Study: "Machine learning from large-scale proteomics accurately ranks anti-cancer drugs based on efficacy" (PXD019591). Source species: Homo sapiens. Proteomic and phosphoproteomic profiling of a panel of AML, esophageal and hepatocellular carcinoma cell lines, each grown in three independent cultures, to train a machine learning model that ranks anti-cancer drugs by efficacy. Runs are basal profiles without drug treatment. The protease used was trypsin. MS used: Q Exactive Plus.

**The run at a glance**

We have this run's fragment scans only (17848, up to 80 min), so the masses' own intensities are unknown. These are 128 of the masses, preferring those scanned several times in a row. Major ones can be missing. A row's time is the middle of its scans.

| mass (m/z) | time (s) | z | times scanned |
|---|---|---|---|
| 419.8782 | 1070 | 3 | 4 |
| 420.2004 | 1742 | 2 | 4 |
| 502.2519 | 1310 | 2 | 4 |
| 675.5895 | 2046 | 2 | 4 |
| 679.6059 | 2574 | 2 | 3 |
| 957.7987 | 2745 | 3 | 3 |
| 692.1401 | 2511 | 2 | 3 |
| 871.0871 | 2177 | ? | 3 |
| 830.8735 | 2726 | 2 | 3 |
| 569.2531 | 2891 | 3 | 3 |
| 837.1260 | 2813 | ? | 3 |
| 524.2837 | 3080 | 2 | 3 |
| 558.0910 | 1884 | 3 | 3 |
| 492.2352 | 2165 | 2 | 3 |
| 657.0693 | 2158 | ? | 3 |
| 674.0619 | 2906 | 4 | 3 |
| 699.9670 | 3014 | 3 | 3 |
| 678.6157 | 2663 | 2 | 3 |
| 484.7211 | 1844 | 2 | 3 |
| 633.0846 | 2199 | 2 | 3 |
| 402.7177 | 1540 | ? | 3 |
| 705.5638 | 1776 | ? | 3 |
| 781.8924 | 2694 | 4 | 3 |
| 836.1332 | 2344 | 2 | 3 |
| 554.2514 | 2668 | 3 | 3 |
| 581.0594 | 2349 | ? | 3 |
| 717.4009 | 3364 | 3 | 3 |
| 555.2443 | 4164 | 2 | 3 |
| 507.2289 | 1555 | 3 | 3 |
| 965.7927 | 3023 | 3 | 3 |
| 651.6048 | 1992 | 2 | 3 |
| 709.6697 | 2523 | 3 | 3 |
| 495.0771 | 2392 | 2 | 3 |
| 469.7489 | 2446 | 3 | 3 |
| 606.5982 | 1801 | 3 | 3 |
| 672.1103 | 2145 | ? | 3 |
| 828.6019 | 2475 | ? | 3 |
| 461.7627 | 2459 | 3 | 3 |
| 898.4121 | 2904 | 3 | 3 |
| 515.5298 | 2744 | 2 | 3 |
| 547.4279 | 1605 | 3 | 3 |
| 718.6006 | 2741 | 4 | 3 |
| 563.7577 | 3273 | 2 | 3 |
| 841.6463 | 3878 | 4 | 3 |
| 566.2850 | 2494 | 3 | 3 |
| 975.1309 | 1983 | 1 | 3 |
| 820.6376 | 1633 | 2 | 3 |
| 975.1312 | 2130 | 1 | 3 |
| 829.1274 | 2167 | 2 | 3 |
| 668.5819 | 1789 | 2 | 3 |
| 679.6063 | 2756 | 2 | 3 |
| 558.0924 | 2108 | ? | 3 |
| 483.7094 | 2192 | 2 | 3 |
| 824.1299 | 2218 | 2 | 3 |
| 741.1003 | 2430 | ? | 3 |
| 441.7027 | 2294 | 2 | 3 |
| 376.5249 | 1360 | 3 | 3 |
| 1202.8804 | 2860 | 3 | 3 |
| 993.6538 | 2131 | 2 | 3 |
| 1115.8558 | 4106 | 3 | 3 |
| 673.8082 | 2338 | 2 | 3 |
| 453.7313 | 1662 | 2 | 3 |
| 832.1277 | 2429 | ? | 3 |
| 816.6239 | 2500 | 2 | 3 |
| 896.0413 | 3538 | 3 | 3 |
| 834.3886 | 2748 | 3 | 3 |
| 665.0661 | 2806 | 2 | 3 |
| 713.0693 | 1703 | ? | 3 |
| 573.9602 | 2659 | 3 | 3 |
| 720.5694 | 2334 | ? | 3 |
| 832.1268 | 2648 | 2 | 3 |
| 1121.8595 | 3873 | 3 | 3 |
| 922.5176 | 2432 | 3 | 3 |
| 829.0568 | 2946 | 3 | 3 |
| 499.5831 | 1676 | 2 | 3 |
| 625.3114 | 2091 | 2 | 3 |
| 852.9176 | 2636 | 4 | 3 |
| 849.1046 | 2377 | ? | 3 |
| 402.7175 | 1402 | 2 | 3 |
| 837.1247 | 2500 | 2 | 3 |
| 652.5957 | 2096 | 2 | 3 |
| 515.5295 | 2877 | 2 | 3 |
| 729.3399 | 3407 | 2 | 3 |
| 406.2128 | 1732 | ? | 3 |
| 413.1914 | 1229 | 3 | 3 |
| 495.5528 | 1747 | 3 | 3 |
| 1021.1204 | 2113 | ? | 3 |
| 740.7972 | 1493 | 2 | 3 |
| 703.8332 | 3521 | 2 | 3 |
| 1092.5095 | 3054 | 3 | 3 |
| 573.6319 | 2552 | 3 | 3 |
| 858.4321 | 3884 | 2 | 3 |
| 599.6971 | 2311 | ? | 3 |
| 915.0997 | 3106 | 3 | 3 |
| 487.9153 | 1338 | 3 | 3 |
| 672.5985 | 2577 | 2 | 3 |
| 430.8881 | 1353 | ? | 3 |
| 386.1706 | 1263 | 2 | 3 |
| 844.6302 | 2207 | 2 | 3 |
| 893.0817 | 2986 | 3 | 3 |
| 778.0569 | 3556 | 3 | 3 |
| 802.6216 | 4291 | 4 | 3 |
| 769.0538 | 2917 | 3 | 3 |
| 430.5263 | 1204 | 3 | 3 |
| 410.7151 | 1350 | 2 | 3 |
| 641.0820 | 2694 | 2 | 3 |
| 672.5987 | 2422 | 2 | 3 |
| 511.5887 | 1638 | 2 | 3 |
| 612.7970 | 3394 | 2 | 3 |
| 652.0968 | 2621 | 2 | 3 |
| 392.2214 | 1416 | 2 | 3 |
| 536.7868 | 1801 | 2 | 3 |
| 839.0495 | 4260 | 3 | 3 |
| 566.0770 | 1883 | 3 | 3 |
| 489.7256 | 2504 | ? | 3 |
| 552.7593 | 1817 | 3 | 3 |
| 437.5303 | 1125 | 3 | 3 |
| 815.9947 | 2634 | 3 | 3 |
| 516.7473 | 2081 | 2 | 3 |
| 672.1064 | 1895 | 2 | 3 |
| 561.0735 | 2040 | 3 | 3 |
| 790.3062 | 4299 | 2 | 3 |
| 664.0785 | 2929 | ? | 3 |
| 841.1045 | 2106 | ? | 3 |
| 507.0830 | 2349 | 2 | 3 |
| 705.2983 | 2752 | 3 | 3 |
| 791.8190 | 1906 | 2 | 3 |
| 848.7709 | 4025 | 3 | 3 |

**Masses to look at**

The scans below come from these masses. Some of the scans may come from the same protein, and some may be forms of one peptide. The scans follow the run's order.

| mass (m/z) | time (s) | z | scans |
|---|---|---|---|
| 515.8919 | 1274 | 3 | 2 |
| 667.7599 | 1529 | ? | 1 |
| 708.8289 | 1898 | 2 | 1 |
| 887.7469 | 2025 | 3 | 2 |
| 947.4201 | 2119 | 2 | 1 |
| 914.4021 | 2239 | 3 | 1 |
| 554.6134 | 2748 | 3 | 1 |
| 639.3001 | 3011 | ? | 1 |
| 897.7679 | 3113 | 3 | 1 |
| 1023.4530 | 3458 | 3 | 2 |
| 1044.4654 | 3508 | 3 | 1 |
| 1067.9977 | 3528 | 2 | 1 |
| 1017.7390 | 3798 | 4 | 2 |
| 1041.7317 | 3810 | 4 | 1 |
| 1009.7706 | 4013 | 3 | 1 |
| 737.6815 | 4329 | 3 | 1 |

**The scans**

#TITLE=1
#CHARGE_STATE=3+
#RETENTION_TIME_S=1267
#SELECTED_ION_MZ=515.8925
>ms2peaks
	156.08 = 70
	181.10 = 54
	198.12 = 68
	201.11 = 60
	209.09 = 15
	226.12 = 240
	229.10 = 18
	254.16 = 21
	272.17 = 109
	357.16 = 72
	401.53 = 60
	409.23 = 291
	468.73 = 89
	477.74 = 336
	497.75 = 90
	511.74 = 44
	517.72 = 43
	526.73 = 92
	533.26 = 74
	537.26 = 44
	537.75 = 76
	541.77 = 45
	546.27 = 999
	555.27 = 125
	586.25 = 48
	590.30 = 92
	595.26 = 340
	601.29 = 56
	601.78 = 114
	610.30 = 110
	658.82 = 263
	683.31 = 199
Candidate sequences:
1) MPQPSSGRES[Phospho]PRH [0.80]
2) MPQPS[Phospho]SGRESPRH [0.10]
3) MPQPSS[Phospho]GRESPRH [0.10]
These differ only in where the modification sits.
Ion assignments (best match): 546.27 is y10-H3PO4^2+; 595.26 is y10^2+; 409.23 is y3; 658.82 is y12-H3PO4^2+; 226.12 is int PQ; 610.30 is y11-H3PO4^2+; 497.75 is y9-H3PO4^2+; 357.16 is b3; 156.08 is y1; 198.12 is int PQ-CO; 201.11 is a2; 586.25 is y10-H2O^2+; 254.16 is int PR; 229.10 is b2

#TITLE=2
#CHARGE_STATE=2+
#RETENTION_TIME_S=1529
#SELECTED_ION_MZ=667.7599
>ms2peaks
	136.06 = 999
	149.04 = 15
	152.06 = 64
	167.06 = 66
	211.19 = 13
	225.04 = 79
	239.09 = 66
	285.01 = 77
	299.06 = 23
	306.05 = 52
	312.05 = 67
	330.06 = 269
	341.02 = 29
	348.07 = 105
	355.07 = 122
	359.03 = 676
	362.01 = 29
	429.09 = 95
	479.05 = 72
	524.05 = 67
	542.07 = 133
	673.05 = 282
Candidate sequences:
1) GSSS[Phospho]ANPVNS[Phospho]VR [0.20]
2) GSS[Phospho]SANPVNS[Phospho]VR [0.15]
3) GS[Phospho]SSANPVNS[Phospho]VR [0.15]
4) anything else [0.50]
These differ only in where the modification sits.
Ion assignments (best match): nothing assigned

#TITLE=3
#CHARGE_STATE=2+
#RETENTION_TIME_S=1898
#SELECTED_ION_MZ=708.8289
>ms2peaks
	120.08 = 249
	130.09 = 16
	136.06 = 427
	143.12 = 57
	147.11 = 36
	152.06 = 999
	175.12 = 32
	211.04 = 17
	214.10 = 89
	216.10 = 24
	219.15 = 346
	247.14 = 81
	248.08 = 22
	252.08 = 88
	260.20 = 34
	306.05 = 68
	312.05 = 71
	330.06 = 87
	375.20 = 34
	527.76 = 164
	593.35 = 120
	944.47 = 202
Candidate sequences:
1) FVQS[Phospho]TQNNGTLK [0.40]
2) FVQST[Phospho]QNNGTLK [0.30]
3) FVQSTQNNGT[Phospho]LK [0.20]
These differ only in where the modification sits.
Ion assignments (best match): 219.15 is a2; 120.08 is Imm-F; 944.47 is y9-H3PO4; 247.14 is b2; 147.11 is y1; 375.20 is b3; 260.20 is y2; 130.09 is y1-NH3

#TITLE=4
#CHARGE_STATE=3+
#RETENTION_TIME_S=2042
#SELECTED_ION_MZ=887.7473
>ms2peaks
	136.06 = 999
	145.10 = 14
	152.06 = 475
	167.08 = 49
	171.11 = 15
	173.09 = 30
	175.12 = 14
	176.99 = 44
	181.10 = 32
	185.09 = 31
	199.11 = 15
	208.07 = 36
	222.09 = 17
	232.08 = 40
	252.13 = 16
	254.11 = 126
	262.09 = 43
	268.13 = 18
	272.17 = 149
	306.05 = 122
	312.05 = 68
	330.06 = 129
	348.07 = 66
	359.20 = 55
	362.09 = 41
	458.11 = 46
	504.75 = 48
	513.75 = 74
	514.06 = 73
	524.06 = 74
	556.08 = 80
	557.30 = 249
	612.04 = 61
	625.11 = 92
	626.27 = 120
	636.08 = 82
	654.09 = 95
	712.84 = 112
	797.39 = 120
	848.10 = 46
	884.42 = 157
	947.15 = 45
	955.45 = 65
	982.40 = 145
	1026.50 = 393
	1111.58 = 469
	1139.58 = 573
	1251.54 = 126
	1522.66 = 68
Candidate sequences:
1) ATASPRPSSGNIPSSPTASGGGS[Phospho]PTSPR [0.90]
Ion assignments: 1139.58 is b12; 1111.58 is a12; 1026.50 is b11; 557.30 is y5; 884.42 is y10-H3PO4; 272.17 is y2; 982.40 is y10; 1251.54 is y13; 797.39 is y9-H3PO4; 626.27 is y13^2+; 712.84 is y16-H3PO4^2+; 513.75 is b11^2+; 1522.66 is y16; 955.45 is y11-H3PO4; 359.20 is y3; 167.08 is int SP-H2O; 504.75 is b11-H2O^2+; 181.10 is int PT-H2O; 185.09 is int SP; 173.09 is b2; 199.11 is int PT; 171.11 is int PT-CO; 175.12 is y1; 145.10 is a2

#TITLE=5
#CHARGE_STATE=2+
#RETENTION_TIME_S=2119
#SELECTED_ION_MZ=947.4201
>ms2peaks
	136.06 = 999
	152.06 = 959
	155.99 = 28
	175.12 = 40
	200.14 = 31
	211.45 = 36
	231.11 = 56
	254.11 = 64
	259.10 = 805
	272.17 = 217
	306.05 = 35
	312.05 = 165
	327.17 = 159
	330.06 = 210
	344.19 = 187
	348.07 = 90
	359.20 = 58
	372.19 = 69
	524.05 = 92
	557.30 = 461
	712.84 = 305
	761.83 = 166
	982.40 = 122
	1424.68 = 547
Compared with scan 4, this peptide measures about 767.39 Da lighter. Shared peaks include scan 4's y1, y2, y3, y5 and y10. Shifted by that mass: that scan's b11 to 259.10 (b3 here), b12 to 372.19 (b4 here).
Candidate sequences:
1) SGNIPSSPTASGGGS[Phospho]PTSPR [0.80]
2) SGNIPSSPTAS[Phospho]GGGSPTSPR [0.10]
These differ only in where the modification sits.
Ion assignments (best match): 259.10 is b3; 1424.68 is y16-H3PO4; 557.30 is y5; 712.84 is y16-H3PO4^2+; 272.17 is y2; 344.19 is a4; 761.83 is y16^2+; 982.40 is y10; 372.19 is b4; 359.20 is y3; 231.11 is a3; 175.12 is y1

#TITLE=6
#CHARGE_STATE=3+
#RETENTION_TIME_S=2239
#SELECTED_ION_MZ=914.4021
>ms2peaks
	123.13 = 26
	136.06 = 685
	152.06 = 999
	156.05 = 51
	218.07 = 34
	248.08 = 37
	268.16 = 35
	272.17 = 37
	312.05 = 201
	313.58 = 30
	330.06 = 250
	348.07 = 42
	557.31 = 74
Candidate sequences: unassigned

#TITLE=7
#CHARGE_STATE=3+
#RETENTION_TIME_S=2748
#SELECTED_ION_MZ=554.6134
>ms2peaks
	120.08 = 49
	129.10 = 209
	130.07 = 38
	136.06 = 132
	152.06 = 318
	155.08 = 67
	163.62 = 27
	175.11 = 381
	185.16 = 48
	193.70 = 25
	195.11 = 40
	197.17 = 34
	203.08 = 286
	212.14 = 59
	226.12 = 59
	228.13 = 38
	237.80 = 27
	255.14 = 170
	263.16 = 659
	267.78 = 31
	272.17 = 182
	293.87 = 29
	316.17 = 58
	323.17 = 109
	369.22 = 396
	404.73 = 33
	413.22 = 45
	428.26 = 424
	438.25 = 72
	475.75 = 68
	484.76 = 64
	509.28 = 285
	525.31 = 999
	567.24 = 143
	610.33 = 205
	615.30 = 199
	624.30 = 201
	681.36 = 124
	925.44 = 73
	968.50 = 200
Candidate sequences:
1) KILNDLS[Phospho]SDAPGVPR [0.50]
2) KILNDLSS[Phospho]DAPGVPR [0.40]
These differ only in where the modification sits.
Ion assignments (best match): 525.31 is y5; 263.16 is y5^2+; 428.26 is y4; 968.50 is b9-H3PO4; 272.17 is y2; 255.14 is y2-NH3; 155.08 is int PG; 484.76 is b9-H3PO4^2+; 226.12 is int APG; 228.13 is int LN

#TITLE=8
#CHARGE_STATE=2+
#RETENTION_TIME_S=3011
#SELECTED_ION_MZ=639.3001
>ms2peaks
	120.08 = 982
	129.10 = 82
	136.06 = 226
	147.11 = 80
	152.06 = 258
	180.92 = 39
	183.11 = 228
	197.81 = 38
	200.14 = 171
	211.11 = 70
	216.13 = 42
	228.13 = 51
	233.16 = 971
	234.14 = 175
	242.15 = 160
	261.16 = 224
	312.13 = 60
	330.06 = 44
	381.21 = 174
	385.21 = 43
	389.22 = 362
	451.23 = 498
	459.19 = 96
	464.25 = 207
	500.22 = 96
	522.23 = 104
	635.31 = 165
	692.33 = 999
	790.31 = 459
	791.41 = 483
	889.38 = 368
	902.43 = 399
Candidate sequences:
1) FLQVGGNT[Phospho]FSK [0.95]
Ion assignments: 692.33 is y7-H3PO4; 120.08 is Imm-F; 233.16 is a2; 791.41 is y8-H3PO4; 790.31 is y7; 889.38 is y8; 389.22 is b3; 261.16 is b2; 464.25 is y4-H3PO4; 234.14 is y2; 381.21 is y3; 200.14 is int QV-CO; 635.31 is y6-H3PO4; 242.15 is int LQ; 500.22 is y9-H2O^2+; 129.10 is y1-H2O; 147.11 is y1; 228.13 is int QV; 216.13 is y2-H2O

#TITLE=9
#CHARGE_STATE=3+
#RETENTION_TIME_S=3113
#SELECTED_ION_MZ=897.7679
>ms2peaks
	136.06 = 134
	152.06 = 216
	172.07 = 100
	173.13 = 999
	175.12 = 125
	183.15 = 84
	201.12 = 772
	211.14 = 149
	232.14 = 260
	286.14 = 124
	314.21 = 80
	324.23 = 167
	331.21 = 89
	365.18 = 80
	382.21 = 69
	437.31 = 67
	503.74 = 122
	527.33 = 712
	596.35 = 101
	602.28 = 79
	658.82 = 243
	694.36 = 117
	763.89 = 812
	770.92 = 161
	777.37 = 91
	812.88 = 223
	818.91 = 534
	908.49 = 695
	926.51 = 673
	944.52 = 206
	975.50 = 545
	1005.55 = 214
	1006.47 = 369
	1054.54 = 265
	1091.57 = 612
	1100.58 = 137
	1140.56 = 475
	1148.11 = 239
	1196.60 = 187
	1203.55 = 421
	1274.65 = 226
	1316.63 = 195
Candidate sequences:
1) SLLGDSAPTLHLNKGT[Phospho]PSQS[Phospho]PVVGR [0.80]
2) SLLGDSAPT[Phospho]LHLNKGTPSQS[Phospho]PVVGR [0.05]
3) anything else [0.15]
These differ only in where the modification sits.
Ion assignments (best match): 173.13 is a2; 201.12 is b2; 527.33 is y5; 908.49 is y9-H3PO4; 975.50 is y18-H3PO4^2+; 1140.56 is y22-H3PO4^2+; 1006.47 is y9; 1054.54 is y20-H3PO4^2+; 232.14 is y2; 175.12 is y1; 286.14 is int LGD; 503.74 is y9^2+; 596.35 is y6-H3PO4; 331.21 is y3; 314.21 is b3

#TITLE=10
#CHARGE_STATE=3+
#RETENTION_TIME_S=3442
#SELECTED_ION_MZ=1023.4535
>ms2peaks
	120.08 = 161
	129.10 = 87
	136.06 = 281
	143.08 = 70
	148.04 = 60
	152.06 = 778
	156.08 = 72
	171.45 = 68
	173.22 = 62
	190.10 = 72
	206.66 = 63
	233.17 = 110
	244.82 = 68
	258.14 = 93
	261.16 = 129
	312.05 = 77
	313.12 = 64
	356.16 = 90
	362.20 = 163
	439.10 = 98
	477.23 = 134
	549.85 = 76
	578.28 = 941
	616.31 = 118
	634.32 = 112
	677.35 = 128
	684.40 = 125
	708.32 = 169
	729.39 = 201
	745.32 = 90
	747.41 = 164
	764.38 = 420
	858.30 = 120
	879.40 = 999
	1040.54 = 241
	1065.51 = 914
Candidate sequences:
1) LFSGTQISTIAESEDS[Phospho]QESVDSVTDSQK [0.40]
2) LFSGTQISTIAES[Phospho]EDSQESVDSVTDSQK [0.25]
3) LFSGTQIST[Phospho]IAESEDSQESVDSVTDSQK [0.15]
4) LFSGTQIS[Phospho]TIAESEDSQESVDSVTDSQK [0.10]
5) anything else [0.10]
These differ only in where the modification sits.
Ion assignments (best match): 879.40 is y8; 578.28 is y5; 1065.51 is y10; 764.38 is y7; 729.39 is b7-H2O; 747.41 is b7; 362.20 is y3; 120.08 is Imm-F; 477.23 is y4; 261.16 is b2; 677.35 is y6; 616.31 is b6-H2O; 634.32 is b6; 233.17 is a2; 258.14 is y2-NH3; 129.10 is y1-H2O

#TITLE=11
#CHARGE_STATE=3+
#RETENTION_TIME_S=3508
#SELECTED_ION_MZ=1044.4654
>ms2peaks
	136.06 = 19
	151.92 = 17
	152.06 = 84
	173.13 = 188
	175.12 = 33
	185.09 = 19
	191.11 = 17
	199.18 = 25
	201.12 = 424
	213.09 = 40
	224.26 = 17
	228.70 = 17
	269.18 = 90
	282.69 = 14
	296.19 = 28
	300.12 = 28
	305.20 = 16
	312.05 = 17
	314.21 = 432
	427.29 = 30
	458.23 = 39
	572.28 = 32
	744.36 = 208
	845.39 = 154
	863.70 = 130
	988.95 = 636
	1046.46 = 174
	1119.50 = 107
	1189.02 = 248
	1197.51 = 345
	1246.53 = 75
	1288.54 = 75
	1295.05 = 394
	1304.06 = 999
Candidate sequences:
1) SLILPDS[Phospho]SFDGTESDRPEGAEYINPGER [0.55]
2) SLILPDSS[Phospho]FDGTESDRPEGAEYINPGER [0.35]
These differ only in where the modification sits.
Ion assignments (best match): 1304.06 is y24-H3PO4^2+; 988.95 is y18^2+; 314.21 is b3; 201.12 is b2; 744.36 is y13^2+; 173.13 is a2; 1046.46 is y19^2+; 845.39 is y15^2+; 213.09 is int PD; 458.23 is y4; 175.12 is y1; 572.28 is y5; 427.29 is b4; 296.19 is b3-H2O; 185.09 is int PD-CO

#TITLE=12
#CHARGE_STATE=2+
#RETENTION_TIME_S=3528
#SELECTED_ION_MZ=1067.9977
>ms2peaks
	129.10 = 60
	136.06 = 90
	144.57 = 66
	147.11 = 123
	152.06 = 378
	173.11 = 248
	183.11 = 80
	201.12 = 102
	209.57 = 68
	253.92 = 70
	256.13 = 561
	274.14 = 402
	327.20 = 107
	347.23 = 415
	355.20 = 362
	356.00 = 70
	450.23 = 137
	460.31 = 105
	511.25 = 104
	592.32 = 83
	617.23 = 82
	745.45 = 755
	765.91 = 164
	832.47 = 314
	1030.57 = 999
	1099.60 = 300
Candidate sequences:
1) TATVSS[Phospho]PLTS[Phospho]PTSPSTLSLK [0.70]
2) TATVS[Phospho]SPLTS[Phospho]PTSPSTLSLK [0.10]
3) TATVSSPLT[Phospho]S[Phospho]PTSPSTLSLK [0.05]
4) anything else [0.15]
These differ only in where the modification sits.
Ion assignments (best match): 1030.57 is y10; 745.45 is y7; 256.13 is b3-H2O; 347.23 is y3; 274.14 is b3; 355.20 is b4-H2O; 832.47 is y8; 1099.60 is y11-H3PO4; 147.11 is y1; 460.31 is y4; 201.12 is int TV; 183.11 is int TV-H2O; 129.10 is y1-H2O

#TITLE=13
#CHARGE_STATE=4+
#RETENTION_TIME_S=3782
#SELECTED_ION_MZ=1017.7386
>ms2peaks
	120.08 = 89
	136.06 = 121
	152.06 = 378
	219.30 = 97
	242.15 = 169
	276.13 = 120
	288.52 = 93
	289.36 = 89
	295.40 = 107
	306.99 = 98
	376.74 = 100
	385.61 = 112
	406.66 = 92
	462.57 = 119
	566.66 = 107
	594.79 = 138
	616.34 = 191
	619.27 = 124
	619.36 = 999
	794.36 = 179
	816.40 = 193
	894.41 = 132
Candidate sequences:
1) LQFQVPEGLC[Carbamidomethyl]ASSPTLTSPMEYPS[Phospho]PVNSLHTPPLHR [0.25]
2) LQFQVPEGLC[Carbamidomethyl]ASSPTLTSPMEYPSPVNSLHT[Phospho]PPLHR [0.15]
3) LQFQVPEGLC[Carbamidomethyl]ASSPTLTSPMEYPSPVNS[Phospho]LHTPPLHR [0.15]
4) anything else [0.45]
These differ only in where the modification sits.
Ion assignments (best match): 619.36 is y5; 816.40 is y14^2+; 616.34 is b5; 242.15 is b2; 276.13 is int QF; 120.08 is Imm-F

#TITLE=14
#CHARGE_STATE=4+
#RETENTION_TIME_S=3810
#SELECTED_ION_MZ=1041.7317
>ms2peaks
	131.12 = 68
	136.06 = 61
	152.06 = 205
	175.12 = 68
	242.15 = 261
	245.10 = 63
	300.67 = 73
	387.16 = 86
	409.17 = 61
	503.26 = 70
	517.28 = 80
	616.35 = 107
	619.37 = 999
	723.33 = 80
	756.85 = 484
Candidate sequences: unidentified

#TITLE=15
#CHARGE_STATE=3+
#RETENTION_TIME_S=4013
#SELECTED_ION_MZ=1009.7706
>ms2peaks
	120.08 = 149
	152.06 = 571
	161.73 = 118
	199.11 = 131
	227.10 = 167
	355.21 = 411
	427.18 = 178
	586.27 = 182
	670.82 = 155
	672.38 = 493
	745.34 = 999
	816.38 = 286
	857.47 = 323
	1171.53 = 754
Candidate sequences:
1) IS[Phospho]IFDNLDVVSEDEEAPEEAPENGSNK [0.35]
2) ISIFDNLDVVS[Phospho]EDEEAPEEAPENGSNK [0.25]
3) anything else [0.40]
These differ only in where the modification sits.
Ion assignments (best match): 745.34 is y7; 1171.53 is y11; 816.38 is y8; 586.27 is y11^2+; 427.18 is int EEAP; 227.10 is int PE; 120.08 is Imm-F; 199.11 is int PE-CO

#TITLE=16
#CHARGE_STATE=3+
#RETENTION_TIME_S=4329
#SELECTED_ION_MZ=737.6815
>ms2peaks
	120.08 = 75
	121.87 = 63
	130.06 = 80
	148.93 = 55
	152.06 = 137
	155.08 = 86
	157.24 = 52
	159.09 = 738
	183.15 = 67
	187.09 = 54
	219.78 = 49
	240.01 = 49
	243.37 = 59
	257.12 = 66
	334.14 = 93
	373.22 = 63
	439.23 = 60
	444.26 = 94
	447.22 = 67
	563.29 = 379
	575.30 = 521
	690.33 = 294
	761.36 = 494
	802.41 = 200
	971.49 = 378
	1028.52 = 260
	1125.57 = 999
Candidate sequences:
1) TYS[Phospho]LVGQAWPGPLADMAPTR [0.55]
2) T[Phospho]YSLVGQAWPGPLADMAPTR [0.45]
These differ only in where the modification sits.
Ion assignments (best match): 1125.57 is y11; 159.09 is Imm-W; 575.30 is y5; 761.36 is y7; 563.29 is y11^2+; 971.49 is y9; 690.33 is y6; 1028.52 is y10; 802.41 is b8-H3PO4; 444.26 is y4; 334.14 is b3-H3PO4; 155.08 is int PG; 447.22 is b4-H3PO4; 257.12 is int GQA; 373.22 is y3

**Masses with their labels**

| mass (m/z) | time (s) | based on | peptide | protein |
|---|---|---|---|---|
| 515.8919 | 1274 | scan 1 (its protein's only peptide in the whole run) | MPQPSSGRES[Phospho]PRH (site uncertain) | NDUFV3 (rests on one peptide) |
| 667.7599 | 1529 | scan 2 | GSSS[Phospho]ANPVNS[Phospho]VR (only a guess) | KIF2C, if the peptide is right |
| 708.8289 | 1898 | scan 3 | FVQS[Phospho]TQNNGTLK (site uncertain) | DOCK10 |
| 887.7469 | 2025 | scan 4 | ATASPRPSSGNIPSSPTASGGGS[Phospho]PTSPR | BIN2 |
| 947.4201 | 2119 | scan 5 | SGNIPSSPTASGGGS[Phospho]PTSPR (site uncertain) | BIN2 |
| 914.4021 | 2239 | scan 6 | unlabelled | - |
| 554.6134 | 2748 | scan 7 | KILNDLS[Phospho]SDAPGVPR (site uncertain) | CREB1 |
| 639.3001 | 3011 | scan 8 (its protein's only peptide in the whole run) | FLQVGGNT[Phospho]FSK | HCK (rests on one peptide) |
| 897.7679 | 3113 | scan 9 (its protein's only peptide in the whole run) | SLLGDSAPTLHLNKGT[Phospho]PSQS[Phospho]PVVGR (site uncertain) | AGFG1 (rests on one peptide) |
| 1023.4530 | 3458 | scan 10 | LFSGTQISTIAESEDS[Phospho]QESVDSVTDSQK (site uncertain) | a variant or close relative of CREB1 |
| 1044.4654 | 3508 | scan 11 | SLILPDS[Phospho]SFDGTESDRPEGAEYINPGER (site uncertain) | LYST |
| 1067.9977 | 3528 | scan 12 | TATVSS[Phospho]PLTS[Phospho]PTSPSTLSLK (site uncertain) | BIN2 |
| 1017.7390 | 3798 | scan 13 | LQFQVPEGLC[Carbamidomethyl]ASSPTLTSPMEYPS[Phospho]PVNSLHTPPLHR (only a guess) | PTK2B, if the peptide is right |
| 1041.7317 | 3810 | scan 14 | unlabelled | - |
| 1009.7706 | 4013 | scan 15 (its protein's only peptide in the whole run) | IS[Phospho]IFDNLDVVSEDEEAPEEAPENGSNK (only a guess) | BRPF1, if the peptide is right (rests on one peptide) |
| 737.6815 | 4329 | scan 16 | TYS[Phospho]LVGQAWPGPLADMAPTR (site uncertain) | LAT2 |

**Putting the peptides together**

- Scans 4, 5 and 12: 3 peptides of Bridging integrator 2 (BIN2, Q9UBW5). These scans cover residues 268-287 and 422-449 of its 565 residues.
- Scans 7 and 10: 2 peptides of Cyclic AMP-responsive element-binding protein 1 (CREB1, P16220) or of its close relatives.